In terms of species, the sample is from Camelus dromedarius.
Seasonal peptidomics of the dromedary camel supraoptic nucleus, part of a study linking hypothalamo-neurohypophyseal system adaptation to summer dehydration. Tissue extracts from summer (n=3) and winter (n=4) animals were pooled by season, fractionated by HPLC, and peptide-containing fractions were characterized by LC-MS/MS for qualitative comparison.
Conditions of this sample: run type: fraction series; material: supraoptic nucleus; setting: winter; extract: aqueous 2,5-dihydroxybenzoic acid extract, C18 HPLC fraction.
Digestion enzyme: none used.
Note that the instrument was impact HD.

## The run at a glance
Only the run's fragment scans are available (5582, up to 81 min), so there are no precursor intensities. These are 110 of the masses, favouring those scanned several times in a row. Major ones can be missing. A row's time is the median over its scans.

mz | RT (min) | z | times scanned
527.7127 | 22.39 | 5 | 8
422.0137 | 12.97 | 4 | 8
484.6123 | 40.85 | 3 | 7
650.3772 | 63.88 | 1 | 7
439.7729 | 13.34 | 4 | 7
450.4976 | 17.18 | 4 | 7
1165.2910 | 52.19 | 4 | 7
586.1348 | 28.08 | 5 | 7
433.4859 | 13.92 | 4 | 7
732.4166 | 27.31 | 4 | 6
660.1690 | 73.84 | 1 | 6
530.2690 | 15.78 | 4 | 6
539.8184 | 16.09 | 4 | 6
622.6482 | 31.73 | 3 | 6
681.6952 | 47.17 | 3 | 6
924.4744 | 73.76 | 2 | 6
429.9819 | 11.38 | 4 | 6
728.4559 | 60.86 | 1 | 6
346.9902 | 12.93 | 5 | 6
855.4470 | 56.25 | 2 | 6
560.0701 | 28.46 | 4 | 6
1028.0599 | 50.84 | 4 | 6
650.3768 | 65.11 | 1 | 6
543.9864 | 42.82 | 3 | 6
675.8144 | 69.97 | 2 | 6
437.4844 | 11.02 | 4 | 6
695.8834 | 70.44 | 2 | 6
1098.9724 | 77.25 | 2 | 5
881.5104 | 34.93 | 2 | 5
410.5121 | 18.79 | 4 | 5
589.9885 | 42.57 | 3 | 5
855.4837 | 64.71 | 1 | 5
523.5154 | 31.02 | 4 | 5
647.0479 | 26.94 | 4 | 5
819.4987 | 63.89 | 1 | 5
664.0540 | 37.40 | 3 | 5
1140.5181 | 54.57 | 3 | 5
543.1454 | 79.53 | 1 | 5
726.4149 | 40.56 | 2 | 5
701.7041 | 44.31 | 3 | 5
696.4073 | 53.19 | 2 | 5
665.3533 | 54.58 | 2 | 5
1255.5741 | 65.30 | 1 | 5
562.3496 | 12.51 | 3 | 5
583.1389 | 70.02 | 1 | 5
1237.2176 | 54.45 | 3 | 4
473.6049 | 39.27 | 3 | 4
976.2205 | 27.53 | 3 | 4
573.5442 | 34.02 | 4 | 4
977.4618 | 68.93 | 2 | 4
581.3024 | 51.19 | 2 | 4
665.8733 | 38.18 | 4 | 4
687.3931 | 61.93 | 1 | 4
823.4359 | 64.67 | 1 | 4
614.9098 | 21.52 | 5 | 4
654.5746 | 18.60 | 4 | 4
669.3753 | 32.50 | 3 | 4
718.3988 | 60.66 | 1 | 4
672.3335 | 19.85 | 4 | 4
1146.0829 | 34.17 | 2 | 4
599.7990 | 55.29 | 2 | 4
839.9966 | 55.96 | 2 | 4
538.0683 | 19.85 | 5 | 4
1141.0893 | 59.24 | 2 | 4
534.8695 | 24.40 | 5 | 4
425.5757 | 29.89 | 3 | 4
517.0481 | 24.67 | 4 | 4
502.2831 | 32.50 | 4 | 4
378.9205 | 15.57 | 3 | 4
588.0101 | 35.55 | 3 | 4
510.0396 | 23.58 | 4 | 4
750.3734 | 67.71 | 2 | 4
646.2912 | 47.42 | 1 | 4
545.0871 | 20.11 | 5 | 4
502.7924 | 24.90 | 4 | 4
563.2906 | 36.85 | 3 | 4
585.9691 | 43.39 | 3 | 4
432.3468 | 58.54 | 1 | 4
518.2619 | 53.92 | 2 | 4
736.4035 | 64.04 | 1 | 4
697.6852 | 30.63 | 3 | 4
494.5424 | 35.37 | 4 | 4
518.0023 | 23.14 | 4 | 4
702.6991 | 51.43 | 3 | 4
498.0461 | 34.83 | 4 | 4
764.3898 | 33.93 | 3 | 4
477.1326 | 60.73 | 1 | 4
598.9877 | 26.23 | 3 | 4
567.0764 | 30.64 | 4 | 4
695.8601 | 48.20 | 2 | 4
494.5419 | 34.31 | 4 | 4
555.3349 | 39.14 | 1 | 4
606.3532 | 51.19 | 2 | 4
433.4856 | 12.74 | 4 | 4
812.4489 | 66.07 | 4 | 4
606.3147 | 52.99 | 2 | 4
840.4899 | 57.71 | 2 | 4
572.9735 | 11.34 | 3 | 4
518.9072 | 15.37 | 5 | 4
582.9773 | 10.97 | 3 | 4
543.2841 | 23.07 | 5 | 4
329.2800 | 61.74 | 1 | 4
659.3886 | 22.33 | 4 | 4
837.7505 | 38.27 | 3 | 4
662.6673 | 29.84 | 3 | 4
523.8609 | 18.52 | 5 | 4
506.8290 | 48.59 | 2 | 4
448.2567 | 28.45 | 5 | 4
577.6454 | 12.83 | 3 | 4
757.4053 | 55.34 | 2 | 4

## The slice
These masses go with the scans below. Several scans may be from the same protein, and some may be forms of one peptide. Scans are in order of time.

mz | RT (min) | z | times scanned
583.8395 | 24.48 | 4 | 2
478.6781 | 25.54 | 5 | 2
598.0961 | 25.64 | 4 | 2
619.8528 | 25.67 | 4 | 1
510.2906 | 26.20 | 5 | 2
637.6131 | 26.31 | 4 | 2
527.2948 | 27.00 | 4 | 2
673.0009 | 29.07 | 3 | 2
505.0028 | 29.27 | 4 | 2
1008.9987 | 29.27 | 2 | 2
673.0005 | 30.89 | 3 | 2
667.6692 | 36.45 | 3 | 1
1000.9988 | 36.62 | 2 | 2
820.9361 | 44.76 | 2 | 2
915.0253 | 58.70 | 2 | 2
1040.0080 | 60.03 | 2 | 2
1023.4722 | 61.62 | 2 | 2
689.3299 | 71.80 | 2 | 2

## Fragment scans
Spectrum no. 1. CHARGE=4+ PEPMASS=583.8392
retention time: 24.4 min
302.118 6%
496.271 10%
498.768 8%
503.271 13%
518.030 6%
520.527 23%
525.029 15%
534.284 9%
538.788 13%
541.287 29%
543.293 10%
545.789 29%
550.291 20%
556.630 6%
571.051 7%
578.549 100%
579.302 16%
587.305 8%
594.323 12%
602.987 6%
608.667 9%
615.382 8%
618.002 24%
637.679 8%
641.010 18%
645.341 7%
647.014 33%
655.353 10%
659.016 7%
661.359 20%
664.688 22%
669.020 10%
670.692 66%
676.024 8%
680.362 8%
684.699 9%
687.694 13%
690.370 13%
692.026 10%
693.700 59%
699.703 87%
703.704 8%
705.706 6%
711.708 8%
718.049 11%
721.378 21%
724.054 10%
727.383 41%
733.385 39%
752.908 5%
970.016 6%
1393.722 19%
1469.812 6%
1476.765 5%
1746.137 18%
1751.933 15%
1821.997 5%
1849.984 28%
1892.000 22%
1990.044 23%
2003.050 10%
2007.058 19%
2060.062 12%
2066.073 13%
Peak labels: 615.382 (y(6)+)
Candidate sequences:
#1 PERTIPITREEKPAVTAAPKK (60%)
From: Alpha-crystallin B chain (Cadr_000028992, A0A5N4C7R6), if the peptide is right

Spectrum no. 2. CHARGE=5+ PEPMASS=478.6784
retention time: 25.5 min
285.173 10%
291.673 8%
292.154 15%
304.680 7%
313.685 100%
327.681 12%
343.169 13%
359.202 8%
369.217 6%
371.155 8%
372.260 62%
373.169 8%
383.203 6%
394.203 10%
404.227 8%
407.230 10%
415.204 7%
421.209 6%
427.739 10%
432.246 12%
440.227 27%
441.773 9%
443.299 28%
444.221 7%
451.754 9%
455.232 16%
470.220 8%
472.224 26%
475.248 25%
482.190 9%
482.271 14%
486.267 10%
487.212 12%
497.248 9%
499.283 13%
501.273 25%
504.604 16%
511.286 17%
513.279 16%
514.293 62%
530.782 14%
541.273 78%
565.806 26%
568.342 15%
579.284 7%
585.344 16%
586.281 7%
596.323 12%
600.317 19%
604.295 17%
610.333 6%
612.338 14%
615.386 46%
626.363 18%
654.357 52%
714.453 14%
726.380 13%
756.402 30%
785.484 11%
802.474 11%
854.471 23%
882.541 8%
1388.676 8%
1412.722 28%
Peak labels: 372.260 (y(3)+) | 443.299 (y(4)+) | 615.386 (y(6)+) | 714.453 (y(7)+) | 785.484 (y(8)+) | 882.541 (y(9)+) | 441.773 (y(9)++) | 440.227 (b(4)+) | 541.273 (b(5)+) | 654.357 (b(6)+) | 327.681 (b(6)++) | 513.279 (a(5)+) | 626.363 (a(6)+) | 383.203 (int(PER)) | 511.286 (int(PAVTAA)) | 726.380 (int(PITREE))
Candidate sequences:
#1 GPERTIPITREEKPAVTAAPKK (90%)
From: Alpha-crystallin B chain (Cadr_000028992, A0A5N4C7R6)

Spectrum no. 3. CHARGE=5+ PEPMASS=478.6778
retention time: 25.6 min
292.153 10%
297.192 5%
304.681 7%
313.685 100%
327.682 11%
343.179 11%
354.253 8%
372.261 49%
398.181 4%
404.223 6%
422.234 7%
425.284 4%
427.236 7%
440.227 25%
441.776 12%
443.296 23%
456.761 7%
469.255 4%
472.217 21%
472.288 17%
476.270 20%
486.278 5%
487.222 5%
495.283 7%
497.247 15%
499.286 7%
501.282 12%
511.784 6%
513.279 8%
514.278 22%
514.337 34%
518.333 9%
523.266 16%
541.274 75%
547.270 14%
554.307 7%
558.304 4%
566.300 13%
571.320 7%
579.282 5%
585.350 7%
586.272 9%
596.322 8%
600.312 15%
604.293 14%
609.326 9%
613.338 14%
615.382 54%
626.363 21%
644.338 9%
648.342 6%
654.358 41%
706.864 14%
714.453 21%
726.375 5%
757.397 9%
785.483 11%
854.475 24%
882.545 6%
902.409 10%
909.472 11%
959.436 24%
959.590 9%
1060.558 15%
Same precursor as scan 2 and at about the same time. The peaks in common include scan 2's b(6)++, y(3)+, y(4)+, y(6)+, y(7)+, y(8)+, y(9)+ and y(9)++.
Peak labels: 372.261 (y(3)+) | 443.296 (y(4)+) | 514.337 (y(5)+) | 615.382 (y(6)+) | 714.453 (y(7)+) | 785.483 (y(8)+) | 882.545 (y(9)+) | 441.776 (y(9)++) | 440.227 (b(4)+) | 541.274 (b(5)+) | 654.358 (b(6)+) | 327.682 (b(6)++) | 354.253 (y(3)-H2O+) | 523.266 (b(5)-H2O+) | 513.279 (a(5)+) | 626.363 (a(6)+) | 297.192 (int(KPA)) | 726.375 (int(PITREE))
Candidate sequences:
#1 GPERTIPITREEKPAVTAAPKK (90%)
From: Alpha-crystallin B chain (Cadr_000028992, A0A5N4C7R6)

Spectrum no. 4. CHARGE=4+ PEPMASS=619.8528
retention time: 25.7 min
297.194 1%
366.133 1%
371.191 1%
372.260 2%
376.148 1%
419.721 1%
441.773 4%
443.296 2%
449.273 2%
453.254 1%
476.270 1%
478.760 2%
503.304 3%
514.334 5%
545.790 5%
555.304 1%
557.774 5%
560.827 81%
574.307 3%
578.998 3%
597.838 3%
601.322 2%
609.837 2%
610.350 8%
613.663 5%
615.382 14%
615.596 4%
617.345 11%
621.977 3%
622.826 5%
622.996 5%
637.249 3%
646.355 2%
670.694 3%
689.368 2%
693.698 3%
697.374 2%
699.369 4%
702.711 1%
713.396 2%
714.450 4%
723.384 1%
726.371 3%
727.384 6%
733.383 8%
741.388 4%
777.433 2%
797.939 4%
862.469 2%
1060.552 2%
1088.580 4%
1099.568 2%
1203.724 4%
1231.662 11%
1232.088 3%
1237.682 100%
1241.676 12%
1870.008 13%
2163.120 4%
Relative to scan 2, this peptide measures about 87.03 Da heavier. Recurring here: scan 2's y(3)+, y(4)+, y(6)+, y(7)+ and y(9)++. Shifted by that mass: scan 2's b(6)+ to 741.388 (b(7)+ here).
Peak labels: 372.260 (y(3)+) | 443.296 (y(4)+) | 514.334 (y(5)+) | 615.382 (y(6)+) | 714.450 (y(7)+) | 441.773 (y(9)++) | 741.388 (b(7)+) | 419.721 (b(8)++) | 476.270 (b(9)++) | 777.433 (b(22)+++) | 723.384 (b(7)-H2O+) | 713.396 (a(7)+) | 615.596 (p-NH3++++)
Candidate sequences:
#1 SGPERTIPITREEKPAVTAAPKK (90%)
From: Alpha-crystallin B chain (Cadr_000028992, A0A5N4C7R6)

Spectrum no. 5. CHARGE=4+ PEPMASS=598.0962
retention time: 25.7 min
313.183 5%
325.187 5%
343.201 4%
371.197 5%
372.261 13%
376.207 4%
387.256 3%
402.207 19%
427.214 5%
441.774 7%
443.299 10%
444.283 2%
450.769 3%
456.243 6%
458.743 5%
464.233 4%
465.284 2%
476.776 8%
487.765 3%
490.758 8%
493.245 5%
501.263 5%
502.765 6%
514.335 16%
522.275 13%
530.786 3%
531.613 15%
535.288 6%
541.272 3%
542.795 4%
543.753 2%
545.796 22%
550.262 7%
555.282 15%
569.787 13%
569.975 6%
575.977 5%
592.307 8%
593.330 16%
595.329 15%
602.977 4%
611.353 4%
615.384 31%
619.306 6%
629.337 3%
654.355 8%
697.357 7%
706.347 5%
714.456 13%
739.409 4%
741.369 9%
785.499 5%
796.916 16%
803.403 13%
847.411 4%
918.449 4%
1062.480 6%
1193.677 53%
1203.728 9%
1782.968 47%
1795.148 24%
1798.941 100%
The same neutral mass as scan 2, in a different charge state and at about the same time. The peaks in common include that scan's b(5)+, b(6)+, y(3)+, y(4)+, y(6)+, y(7)+, y(8)+ and y(9)++.
Peak labels: 372.261 (y(3)+) | 443.299 (y(4)+) | 514.335 (y(5)+) | 615.384 (y(6)+) | 714.456 (y(7)+) | 785.499 (y(8)+) | 441.774 (y(9)++) | 541.272 (b(5)+) | 654.355 (b(6)+) | 376.207 (b(7)++)
Candidate sequences:
#1 GPERTIPITREEKPAVTAAPKK (90%)
From: Alpha-crystallin B chain (Cadr_000028992, A0A5N4C7R6)

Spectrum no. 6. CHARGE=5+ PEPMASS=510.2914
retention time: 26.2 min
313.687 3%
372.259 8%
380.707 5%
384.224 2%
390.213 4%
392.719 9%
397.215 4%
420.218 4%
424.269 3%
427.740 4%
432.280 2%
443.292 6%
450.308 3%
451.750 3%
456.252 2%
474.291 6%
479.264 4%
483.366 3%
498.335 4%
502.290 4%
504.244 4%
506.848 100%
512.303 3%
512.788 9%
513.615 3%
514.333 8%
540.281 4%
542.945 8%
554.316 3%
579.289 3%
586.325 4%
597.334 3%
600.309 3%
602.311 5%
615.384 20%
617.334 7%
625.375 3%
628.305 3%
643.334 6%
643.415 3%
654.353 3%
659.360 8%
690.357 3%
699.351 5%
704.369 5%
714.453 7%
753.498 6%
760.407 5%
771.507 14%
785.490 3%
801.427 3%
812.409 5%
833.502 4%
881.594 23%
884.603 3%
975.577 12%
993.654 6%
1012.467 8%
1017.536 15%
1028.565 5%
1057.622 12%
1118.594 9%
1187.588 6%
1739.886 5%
Against scan 4, this peptide measures about 71.04 Da heavier. The peaks in common include scan 4's y(3)+, y(4)+, y(5)+, y(6)+ and y(7)+.
Peak labels: 372.259 (y(3)+) | 443.292 (y(4)+) | 514.333 (y(5)+) | 615.384 (y(6)+) | 714.453 (y(7)+) | 785.490 (y(8)+) | 975.577 (y(18)++) | 699.351 (b(7)+) | 1017.536 (b(19)++) | 760.407 (b(14)-H2O++)
Candidate sequences:
#1 ASGPERTIPITREEKPAVTAAPKK (90%)
From: Alpha-crystallin B chain (Cadr_000028992, A0A5N4C7R6)

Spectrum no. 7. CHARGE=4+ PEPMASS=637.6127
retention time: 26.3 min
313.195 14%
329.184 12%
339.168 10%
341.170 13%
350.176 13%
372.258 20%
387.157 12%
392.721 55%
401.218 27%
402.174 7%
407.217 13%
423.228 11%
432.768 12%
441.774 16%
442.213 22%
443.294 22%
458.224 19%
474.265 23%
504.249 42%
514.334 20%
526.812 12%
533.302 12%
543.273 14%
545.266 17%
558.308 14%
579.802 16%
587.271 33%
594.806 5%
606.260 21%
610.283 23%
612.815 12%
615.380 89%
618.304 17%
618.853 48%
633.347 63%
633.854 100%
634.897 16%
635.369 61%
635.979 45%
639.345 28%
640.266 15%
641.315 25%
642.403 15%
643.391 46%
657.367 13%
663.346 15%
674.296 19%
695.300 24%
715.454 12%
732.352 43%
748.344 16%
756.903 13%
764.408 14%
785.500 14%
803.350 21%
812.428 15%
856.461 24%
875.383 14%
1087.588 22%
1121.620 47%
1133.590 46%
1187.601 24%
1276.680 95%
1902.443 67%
The same neutral mass as scan 6, at another charge and at about the same time. The peaks in common include scan 6's y(3)+, y(4)+, y(5)+, y(6)+ and y(8)+.
Peak labels: 372.258 (y(3)+) | 443.294 (y(4)+) | 514.334 (y(5)+) | 615.380 (y(6)+) | 785.500 (y(8)+) | 441.774 (y(9)++) | 350.176 (b(7)++) | 812.428 (b(8)+) | 432.768 (y(9)-H2O++) | 341.170 (b(7)-H2O++) | 633.347 (p-NH3++++)
Candidate sequences:
#1 ASGPERTIPITREEKPAVTAAPKK (90%)
From: Alpha-crystallin B chain (Cadr_000028992, A0A5N4C7R6)

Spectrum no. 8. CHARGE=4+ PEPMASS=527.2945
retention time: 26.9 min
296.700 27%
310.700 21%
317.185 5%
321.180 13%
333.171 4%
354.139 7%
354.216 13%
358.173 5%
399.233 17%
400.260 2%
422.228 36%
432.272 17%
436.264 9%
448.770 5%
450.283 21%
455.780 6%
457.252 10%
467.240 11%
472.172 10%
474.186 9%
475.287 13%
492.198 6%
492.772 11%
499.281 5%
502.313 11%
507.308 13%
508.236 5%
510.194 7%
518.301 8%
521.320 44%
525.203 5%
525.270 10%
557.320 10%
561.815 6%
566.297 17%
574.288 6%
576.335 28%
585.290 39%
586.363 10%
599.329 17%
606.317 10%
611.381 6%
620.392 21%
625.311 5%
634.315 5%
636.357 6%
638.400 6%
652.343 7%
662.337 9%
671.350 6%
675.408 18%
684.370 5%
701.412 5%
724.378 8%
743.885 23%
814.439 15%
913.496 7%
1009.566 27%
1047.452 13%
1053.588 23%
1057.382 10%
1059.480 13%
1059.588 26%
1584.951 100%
Peak labels: 321.180 (y(3)+) | 422.228 (y(4)+) | 585.290 (y(5)+) | 814.439 (y(7)+) | 913.496 (y(8)+) | 457.252 (y(8)++) | 492.772 (y(9)++) | 743.885 (y(14)++) | 450.283 (b(4)+) | 521.320 (b(5)+) | 620.392 (b(6)+) | 310.700 (b(6)++) | 354.216 (b(7)++) | 561.815 (b(11)++) | 432.272 (b(4)-H2O+) | 1053.588 (p++)
Candidate sequences:
#1 LAKHAVSEGTKAVTKYTSSK (99%)
From: Histone H4 (Cadr_000022244, A0A5N4CT25)

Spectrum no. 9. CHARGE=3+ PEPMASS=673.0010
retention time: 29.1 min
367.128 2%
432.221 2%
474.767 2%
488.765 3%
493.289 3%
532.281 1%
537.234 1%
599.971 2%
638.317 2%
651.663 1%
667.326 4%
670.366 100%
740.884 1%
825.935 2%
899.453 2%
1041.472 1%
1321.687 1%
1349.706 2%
Peak labels: 367.128 (y(3)+) | 537.234 (y(5)+) | 1041.472 (y(10)+) | 493.289 (b(4)+) | 432.221 (b(8)++) | 488.765 (b(9)++) | 532.281 (b(10)++) | 1349.706 (b(13)+) | 740.884 (b(14)++) | 825.935 (b(16)++) | 899.453 (b(17)++) | 651.663 (p-CH4SO+++) | 667.326 (p-NH3+++)
Candidate sequences:
#1 KQVHPDTGISSKAMGIM[Oxidation]NS (90%)
From: Histone H4 (Cadr_000022244, A0A5N4CT25)

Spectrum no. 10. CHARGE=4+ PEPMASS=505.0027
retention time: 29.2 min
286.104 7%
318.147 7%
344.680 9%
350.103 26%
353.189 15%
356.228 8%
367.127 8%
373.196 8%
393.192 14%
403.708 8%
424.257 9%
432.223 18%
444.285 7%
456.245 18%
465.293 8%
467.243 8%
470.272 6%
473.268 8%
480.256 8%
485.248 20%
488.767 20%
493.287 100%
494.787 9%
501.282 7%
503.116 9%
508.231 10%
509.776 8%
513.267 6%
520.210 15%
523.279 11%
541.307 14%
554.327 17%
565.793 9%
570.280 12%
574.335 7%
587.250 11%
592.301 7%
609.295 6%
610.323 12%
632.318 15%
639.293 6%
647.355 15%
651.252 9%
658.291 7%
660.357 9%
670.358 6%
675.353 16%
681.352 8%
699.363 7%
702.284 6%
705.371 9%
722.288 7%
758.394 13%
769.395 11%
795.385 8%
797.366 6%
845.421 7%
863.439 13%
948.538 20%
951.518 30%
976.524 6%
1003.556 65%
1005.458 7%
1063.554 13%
Same neutral mass as scan 9, in a different charge state and at about the same time. The peaks in common include that scan's b(4)+, b(8)++, b(9)++ and y(3)+.
Peak labels: 367.127 (y(3)+) | 356.228 (b(3)+) | 493.287 (b(4)+) | 705.371 (b(6)+) | 353.189 (b(6)++) | 403.708 (b(7)++) | 863.439 (b(8)+) | 432.223 (b(8)++) | 976.524 (b(9)+) | 488.767 (b(9)++) | 1063.554 (b(10)+) | 675.353 (b(13)++) | 769.395 (b(15)++) | 513.267 (b(15)+++) | 350.103 (y(3)-NH3+) | 520.210 (y(5)-NH3+) | 651.252 (y(6)-NH3+) | 722.288 (y(7)-NH3+) | 344.680 (b(6)-NH3++) | 845.421 (b(8)-H2O+) | 480.256 (b(9)-NH3++) | 523.279 (b(10)-H2O++) | 465.293 (a(4)+) | 318.147 (int(GIM[Oxidation]))
Candidate sequences:
#1 KQVHPDTGISSKAMGIM[Oxidation]NS (98%)
From: Histone H4 (Cadr_000022244, A0A5N4CT25)

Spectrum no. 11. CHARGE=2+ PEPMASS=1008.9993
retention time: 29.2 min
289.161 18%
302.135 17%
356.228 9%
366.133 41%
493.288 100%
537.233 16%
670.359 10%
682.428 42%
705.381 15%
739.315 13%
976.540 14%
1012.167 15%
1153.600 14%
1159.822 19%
The same neutral mass as scan 10, in a different charge state and at about the same time. Shared peaks include that scan's b(3)+, b(4)+, b(6)+ and b(9)+.
Peak labels: 537.233 (y(5)+) | 739.315 (y(7)+) | 356.228 (b(3)+) | 493.288 (b(4)+) | 705.381 (b(6)+) | 976.540 (b(9)+)
Candidate sequences:
#1 KQVHPDTGISSKAMGIM[Oxidation]NS (55%)
#2 KQVHPDTGISSKAM[Oxidation]GIMNS (35%)
From: Histone H4 (Cadr_000022244, A0A5N4CT25)

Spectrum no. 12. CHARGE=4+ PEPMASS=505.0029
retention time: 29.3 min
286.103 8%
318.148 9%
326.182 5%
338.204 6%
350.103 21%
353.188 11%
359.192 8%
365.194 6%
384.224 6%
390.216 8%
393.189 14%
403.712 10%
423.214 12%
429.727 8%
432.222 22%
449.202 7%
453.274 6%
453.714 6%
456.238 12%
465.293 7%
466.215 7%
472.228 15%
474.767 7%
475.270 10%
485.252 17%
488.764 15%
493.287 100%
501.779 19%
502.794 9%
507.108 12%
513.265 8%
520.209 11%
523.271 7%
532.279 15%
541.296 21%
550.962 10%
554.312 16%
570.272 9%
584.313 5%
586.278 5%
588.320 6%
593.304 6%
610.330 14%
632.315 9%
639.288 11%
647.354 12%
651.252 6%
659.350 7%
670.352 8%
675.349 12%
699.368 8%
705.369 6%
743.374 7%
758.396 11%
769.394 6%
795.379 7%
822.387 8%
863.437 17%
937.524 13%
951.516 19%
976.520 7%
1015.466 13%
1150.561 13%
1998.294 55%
Same precursor as scan 10 and at about the same time. Recurring here: that scan's b(6)++, b(7)++, b(8)+, b(8)++, b(9)+, b(9)++, b(15)++ and b(15)+++.
Peak labels: 493.287 (b(4)+) | 705.369 (b(6)+) | 353.188 (b(6)++) | 403.712 (b(7)++) | 863.437 (b(8)+) | 432.222 (b(8)++) | 976.520 (b(9)+) | 488.764 (b(9)++) | 326.182 (b(9)+++) | 532.279 (b(10)++) | 769.394 (b(15)++) | 513.265 (b(15)+++) | 550.962 (b(16)+++) | 350.103 (y(3)-NH3+) | 520.209 (y(5)-NH3+) | 651.252 (y(6)-NH3+) | 822.387 (y(16)-H2O++) | 423.214 (b(8)-H2O++) | 523.271 (b(10)-H2O++) | 465.293 (a(4)+) | 318.148 (int(GIM[Oxidation])) | 359.192 (int(TGIS)) | 365.194 (int(QVH))
Candidate sequences:
#1 KQVHPDTGISSKAMGIM[Oxidation]NS (95%)
From: Histone H4 (Cadr_000022244, A0A5N4CT25)

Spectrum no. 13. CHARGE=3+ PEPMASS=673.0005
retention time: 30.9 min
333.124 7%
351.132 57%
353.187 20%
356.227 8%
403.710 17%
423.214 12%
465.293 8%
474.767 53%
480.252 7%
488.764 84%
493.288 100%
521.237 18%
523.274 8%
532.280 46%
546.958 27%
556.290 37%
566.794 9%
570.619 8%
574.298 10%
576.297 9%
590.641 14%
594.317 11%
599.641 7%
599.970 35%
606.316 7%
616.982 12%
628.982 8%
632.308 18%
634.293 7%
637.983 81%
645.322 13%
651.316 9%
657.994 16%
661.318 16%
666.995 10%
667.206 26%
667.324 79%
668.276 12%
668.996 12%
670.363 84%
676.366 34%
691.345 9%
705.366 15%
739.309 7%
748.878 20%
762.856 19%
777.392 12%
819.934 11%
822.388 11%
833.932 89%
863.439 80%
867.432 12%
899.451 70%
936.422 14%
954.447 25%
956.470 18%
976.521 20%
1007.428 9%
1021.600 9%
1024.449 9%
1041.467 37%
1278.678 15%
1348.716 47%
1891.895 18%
The same precursor as scan 9, but 2 min later. A modification may sit on another residue here, which would move the fragments between the two sites. The peaks in common include scan 9's b(4)+, b(9)++, b(10)++, b(17)++ and y(10)+.
Peak labels: 351.132 (y(3)+) | 521.237 (y(5)+) | 668.276 (y(6)+) | 739.309 (y(7)+) | 954.447 (y(9)+) | 1041.467 (y(10)+) | 762.856 (y(15)++) | 356.227 (b(3)+) | 493.288 (b(4)+) | 705.366 (b(6)+) | 353.187 (b(6)++) | 403.710 (b(7)++) | 863.439 (b(8)+) | 976.521 (b(9)+) | 488.764 (b(9)++) | 532.280 (b(10)++) | 1278.678 (b(12)+) | 748.878 (b(14)++) | 777.392 (b(15)++) | 833.932 (b(16)++) | 899.451 (b(17)++) | 956.470 (b(18)++) | 333.124 (y(3)-H2O+) | 936.422 (y(9)-H2O+) | 1024.449 (y(10)-NH3+) | 423.214 (b(8)-H2O++) | 480.252 (b(9)-NH3++) | 523.274 (b(10)-H2O++) | 566.794 (b(11)-H2O++) | 465.293 (a(4)+) | 666.995 (p-H2O+++) | 667.324 (p-NH3+++)
Candidate sequences:
#1 KQVHPDTGISSKAM[Oxidation]GIMNS (99%)
From: Histone H4 (Cadr_000022244, A0A5N4CT25)

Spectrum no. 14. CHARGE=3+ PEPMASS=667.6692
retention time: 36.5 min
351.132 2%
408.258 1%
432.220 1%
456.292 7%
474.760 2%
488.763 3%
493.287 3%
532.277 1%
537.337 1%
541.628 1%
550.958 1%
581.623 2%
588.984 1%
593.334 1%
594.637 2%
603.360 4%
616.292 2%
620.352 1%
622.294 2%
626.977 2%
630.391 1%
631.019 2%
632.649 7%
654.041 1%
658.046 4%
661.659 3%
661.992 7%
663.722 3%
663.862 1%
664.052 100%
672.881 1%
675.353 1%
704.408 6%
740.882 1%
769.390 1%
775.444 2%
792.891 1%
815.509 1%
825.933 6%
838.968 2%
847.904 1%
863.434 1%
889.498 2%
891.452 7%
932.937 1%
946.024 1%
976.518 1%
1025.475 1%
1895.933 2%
Compared with scan 13, this peptide measures about 15.99 Da lighter. Recurring here: that scan's b(4)+, b(8)+, b(9)+, b(9)++, b(10)++ and y(3)+. Shifted by that mass, divided by the ion's charge: that scan's b(14)++ to 740.882, b(15)++ to 769.390, b(16)++ to 825.933, b(17)++ to 891.452, y(10)+ to 1025.475.
Peak labels: 351.132 (y(3)+) | 1025.475 (y(10)+) | 493.287 (b(4)+) | 863.434 (b(8)+) | 432.220 (b(8)++) | 976.518 (b(9)+) | 488.763 (b(9)++) | 532.277 (b(10)++) | 675.353 (b(13)++) | 740.882 (b(14)++) | 769.390 (b(15)++) | 825.933 (b(16)++) | 891.452 (b(17)++) | 1895.933 (b(18)+) | 661.659 (p-H2O+++) | 661.992 (p-NH3+++)
Candidate sequences:
#1 KQVHPDTGISSKAMGIMNS (99%)
From: Histone H4 (Cadr_000022244, A0A5N4CT25)

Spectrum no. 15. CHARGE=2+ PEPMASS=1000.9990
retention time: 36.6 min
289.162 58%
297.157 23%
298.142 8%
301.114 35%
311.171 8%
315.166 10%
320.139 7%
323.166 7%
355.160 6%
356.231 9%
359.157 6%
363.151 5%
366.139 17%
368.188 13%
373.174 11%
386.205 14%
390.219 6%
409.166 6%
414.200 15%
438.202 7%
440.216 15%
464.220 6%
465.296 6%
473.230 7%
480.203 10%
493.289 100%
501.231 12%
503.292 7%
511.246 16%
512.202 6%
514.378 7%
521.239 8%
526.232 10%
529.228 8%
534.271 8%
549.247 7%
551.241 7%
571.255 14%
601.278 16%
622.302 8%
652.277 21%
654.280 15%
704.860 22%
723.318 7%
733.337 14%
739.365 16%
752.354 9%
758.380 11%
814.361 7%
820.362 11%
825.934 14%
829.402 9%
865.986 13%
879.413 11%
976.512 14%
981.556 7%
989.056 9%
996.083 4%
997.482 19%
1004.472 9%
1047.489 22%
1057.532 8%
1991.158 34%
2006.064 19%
The same neutral mass as scan 14, in a different charge state and at about the same time. The peaks in common include scan 14's b(4)+, b(9)+ and b(16)++.
Peak labels: 464.220 (y(4)+) | 521.239 (y(5)+) | 652.277 (y(6)+) | 723.318 (y(7)+) | 356.231 (b(3)+) | 493.289 (b(4)+) | 976.512 (b(9)+) | 825.934 (b(16)++) | 465.296 (a(4)+)
Candidate sequences:
#1 KQVHPDTGISSKAMGIMNS (90%)
From: Histone H4 (Cadr_000022244, A0A5N4CT25)

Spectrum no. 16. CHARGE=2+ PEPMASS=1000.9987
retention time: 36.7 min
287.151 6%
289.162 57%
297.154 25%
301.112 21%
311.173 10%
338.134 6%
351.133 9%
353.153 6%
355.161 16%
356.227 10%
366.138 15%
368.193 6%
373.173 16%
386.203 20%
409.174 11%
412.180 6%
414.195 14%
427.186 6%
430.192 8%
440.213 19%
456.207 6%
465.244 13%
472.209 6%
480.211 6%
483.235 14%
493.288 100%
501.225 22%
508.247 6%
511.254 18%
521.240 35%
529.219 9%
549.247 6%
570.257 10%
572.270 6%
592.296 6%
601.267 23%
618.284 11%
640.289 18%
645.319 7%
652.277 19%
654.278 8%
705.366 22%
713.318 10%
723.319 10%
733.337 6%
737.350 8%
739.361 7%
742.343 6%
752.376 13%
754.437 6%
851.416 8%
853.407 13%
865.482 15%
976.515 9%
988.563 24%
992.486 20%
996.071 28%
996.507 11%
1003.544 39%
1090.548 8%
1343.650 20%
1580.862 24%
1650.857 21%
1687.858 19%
The same precursor as scan 15 and at about the same time. Shared peaks include that scan's b(3)+, b(4)+, b(9)+, y(5)+, y(6)+ and y(7)+.
Peak labels: 351.133 (y(3)+) | 521.240 (y(5)+) | 652.277 (y(6)+) | 723.319 (y(7)+) | 851.416 (y(8)+) | 356.227 (b(3)+) | 493.288 (b(4)+) | 705.366 (b(6)+) | 976.515 (b(9)+) | 1650.857 (b(16)+) | 992.486 (p-NH3++)
Candidate sequences:
#1 KQVHPDTGISSKAMGIMNS (99%)
From: Histone H4 (Cadr_000022244, A0A5N4CT25)

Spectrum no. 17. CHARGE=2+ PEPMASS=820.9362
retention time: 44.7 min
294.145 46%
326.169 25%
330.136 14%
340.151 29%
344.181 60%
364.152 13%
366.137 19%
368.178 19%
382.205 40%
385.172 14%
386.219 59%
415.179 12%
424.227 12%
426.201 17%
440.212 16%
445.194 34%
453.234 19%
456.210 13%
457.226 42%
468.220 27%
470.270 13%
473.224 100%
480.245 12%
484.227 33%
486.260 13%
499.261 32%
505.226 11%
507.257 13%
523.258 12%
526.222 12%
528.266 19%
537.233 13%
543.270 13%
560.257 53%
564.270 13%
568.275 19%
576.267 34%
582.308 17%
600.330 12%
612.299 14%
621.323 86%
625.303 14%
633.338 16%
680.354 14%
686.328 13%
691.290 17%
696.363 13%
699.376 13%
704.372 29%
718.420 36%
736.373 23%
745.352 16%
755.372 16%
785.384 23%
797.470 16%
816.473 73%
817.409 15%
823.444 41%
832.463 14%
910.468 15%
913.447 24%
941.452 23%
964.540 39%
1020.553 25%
Peak labels: 621.323 (y(6)+) | 364.152 (b(3)+) | 633.338 (b(5)+) | 704.372 (b(6)+) | 832.463 (b(7)+) | 1020.553 (b(9)+) | 696.363 (b(13)-NH3++)
Candidate sequences:
#1 YAELRAKSTPSGFTL (90%)
From: Creatine kinase B-type (Cadr_000006514, A0A5N4E2R9)

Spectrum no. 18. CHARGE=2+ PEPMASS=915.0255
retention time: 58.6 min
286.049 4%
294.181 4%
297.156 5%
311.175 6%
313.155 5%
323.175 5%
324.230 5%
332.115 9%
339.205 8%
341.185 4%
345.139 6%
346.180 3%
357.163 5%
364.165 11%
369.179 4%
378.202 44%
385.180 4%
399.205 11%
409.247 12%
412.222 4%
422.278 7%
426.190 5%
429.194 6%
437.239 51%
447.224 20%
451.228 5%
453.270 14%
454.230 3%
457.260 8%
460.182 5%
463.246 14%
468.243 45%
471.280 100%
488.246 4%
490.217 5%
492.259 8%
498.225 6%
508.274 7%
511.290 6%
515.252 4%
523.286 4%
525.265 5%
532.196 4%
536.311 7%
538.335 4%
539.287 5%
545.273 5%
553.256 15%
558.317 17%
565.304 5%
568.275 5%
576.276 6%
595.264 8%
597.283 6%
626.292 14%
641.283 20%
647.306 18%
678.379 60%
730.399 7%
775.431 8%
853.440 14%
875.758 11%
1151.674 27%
Peak labels: 471.280 (y(4)+) | 558.317 (y(5)+) | 730.399 (y(7)+) | 1151.674 (y(11)+) | 339.205 (b(4)+) | 468.243 (b(5)+) | 565.304 (b(6)+) | 678.379 (b(7)+) | 775.431 (b(8)+) | 453.270 (y(4)-H2O+) | 294.181 (int(PPV)) | 324.230 (int(PLI)) | 422.278 (int(PPVK)) | 437.239 (int(PEPL))
Candidate sequences:
#1 GLAPEPLPPVKATSPLIE (90%)
From: Ankyrin-2 (Ankyrin-2, A0A5N4EHI5)

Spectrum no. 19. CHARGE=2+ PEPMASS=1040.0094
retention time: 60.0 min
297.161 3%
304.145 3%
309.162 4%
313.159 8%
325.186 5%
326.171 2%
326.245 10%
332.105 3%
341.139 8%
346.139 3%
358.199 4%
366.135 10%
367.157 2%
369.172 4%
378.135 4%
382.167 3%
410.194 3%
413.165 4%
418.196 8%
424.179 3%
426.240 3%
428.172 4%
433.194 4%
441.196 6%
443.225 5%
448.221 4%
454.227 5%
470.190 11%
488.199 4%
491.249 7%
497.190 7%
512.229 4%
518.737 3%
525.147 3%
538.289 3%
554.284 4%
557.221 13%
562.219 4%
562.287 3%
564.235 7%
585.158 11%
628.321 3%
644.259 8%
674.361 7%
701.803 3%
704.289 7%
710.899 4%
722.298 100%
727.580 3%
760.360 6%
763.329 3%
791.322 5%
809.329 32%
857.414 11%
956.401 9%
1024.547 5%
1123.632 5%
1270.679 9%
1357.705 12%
Peak labels: 382.167 (y(3)+) | 497.190 (y(4)+) | 722.298 (y(7)+) | 809.329 (y(8)+) | 956.401 (y(9)+) | 326.245 (b(3)+) | 1024.547 (b(9)+) | 1123.632 (b(10)+) | 1270.679 (b(11)+) | 1357.705 (b(12)+) | 704.289 (y(7)-H2O+) | 791.322 (y(8)-H2O+) | 763.329 (y(14)-NH3++) | 325.186 (int(LPN)) | 470.190 (int(PGADE)) | 557.221 (int(PGADES))
Candidate sequences:
#1 LVLPNRDSEVFSPGADESF (90%)
From: Ankyrin-2 (Ankyrin-2, A0A5N4EHI5)

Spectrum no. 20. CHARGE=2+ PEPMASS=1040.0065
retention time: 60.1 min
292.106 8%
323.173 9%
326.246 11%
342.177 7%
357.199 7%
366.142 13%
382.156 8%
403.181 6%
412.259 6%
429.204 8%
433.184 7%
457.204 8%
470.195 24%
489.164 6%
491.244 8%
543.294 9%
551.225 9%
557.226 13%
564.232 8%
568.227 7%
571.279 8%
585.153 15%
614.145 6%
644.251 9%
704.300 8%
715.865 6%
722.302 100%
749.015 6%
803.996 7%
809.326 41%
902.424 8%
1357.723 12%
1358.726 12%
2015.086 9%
The same precursor as scan 19 and at about the same time. Shared peaks include that scan's b(3)+, b(12)+, y(7)+ and y(8)+.
Peak labels: 382.156 (y(3)+) | 568.227 (y(5)+) | 722.302 (y(7)+) | 809.326 (y(8)+) | 326.246 (b(3)+) | 1357.723 (b(12)+) | 704.300 (y(7)-H2O+) | 557.226 (int(PGADES)) | 1358.726 (b(12)+ M+1)
Candidate sequences:
#1 LVLPNRDSEVFSPGADESF (90%)
From: Ankyrin-2 (Ankyrin-2, A0A5N4EHI5)

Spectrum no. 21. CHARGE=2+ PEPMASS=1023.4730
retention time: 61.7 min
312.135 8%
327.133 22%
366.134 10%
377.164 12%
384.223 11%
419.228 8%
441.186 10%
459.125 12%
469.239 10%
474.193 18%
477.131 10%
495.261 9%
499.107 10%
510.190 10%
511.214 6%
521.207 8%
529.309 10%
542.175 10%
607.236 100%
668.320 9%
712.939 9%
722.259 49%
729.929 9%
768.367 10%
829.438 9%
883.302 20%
Peak labels: 510.190 (y(4)+) | 607.236 (y(5)+) | 722.259 (y(6)+) | 495.261 (b(4)+)
Candidate sequences:
#1 IAYFEKVGDTSLDPNDFD (60%)
From: Methyl-CpG-binding protein 2 (Cadr_000002477, A0A5N4C3T9), if the peptide is right

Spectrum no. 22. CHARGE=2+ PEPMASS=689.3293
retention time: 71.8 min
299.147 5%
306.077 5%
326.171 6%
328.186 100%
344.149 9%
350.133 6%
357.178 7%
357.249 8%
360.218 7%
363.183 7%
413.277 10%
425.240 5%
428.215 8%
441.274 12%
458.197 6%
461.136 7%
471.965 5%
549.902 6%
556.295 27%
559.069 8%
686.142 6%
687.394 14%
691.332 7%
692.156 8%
Peak labels: none
Candidate sequences: unknown

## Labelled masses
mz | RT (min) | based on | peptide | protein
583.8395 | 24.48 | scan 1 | PERTIPITREEKPAVTAAPKK (uncertain) | Alpha-crystallin B chain (A0A5N4C7R6), if the peptide is right
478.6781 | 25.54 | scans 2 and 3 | GPERTIPITREEKPAVTAAPKK | Alpha-crystallin B chain (A0A5N4C7R6)
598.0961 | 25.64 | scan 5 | GPERTIPITREEKPAVTAAPKK | Alpha-crystallin B chain (A0A5N4C7R6)
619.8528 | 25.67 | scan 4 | SGPERTIPITREEKPAVTAAPKK | Alpha-crystallin B chain (A0A5N4C7R6)
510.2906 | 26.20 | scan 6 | ASGPERTIPITREEKPAVTAAPKK | Alpha-crystallin B chain (A0A5N4C7R6)
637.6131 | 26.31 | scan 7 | ASGPERTIPITREEKPAVTAAPKK | Alpha-crystallin B chain (A0A5N4C7R6)
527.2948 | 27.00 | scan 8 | LAKHAVSEGTKAVTKYTSSK | Histone H4 (A0A5N4CT25)
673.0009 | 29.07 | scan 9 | KQVHPDTGISSKAMGIM[Oxidation]NS | Histone H4 (A0A5N4CT25)
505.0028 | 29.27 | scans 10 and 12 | KQVHPDTGISSKAMGIM[Oxidation]NS | Histone H4 (A0A5N4CT25)
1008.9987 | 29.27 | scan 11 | KQVHPDTGISSKAMGIM[Oxidation]NS (site uncertain) | Histone H4 (A0A5N4CT25)
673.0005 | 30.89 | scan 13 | KQVHPDTGISSKAM[Oxidation]GIMNS | Histone H4 (A0A5N4CT25)
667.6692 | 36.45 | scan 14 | KQVHPDTGISSKAMGIMNS | Histone H4 (A0A5N4CT25)
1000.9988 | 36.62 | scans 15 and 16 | KQVHPDTGISSKAMGIMNS | Histone H4 (A0A5N4CT25)
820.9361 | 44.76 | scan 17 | YAELRAKSTPSGFTL | Creatine kinase B-type (A0A5N4E2R9)
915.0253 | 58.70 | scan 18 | GLAPEPLPPVKATSPLIE | Ankyrin-2
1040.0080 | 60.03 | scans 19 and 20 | LVLPNRDSEVFSPGADESF | Ankyrin-2
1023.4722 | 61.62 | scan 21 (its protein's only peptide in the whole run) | IAYFEKVGDTSLDPNDFD (uncertain) | Methyl-CpG-binding protein 2 (A0A5N4C3T9), if the peptide is right (rests on one peptide)
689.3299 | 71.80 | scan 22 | unknown | -

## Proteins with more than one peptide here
- Scans 2, 3, 4, 5, 6 and 7: 3 peptides of Alpha-crystallin B chain (Cadr_000028992, A0A5N4C7R6). These scans cover residues 217-240 of its 240 residues. Scan 1 may belong here too.
- Scans 8, 9, 10, 11, 12, 13, 14, 15 and 16: 2 peptides of Histone H4 (Cadr_000022244, A0A5N4CT25). These scans cover residues 85-103 and 145-164 of its 323 residues.
- Scans 18, 19 and 20: 2 peptides of Ankyrin-2 (Ankyrin-2, A0A5N4EHI5). These scans cover residues 274-291 and 945-963 of its 2633 residues.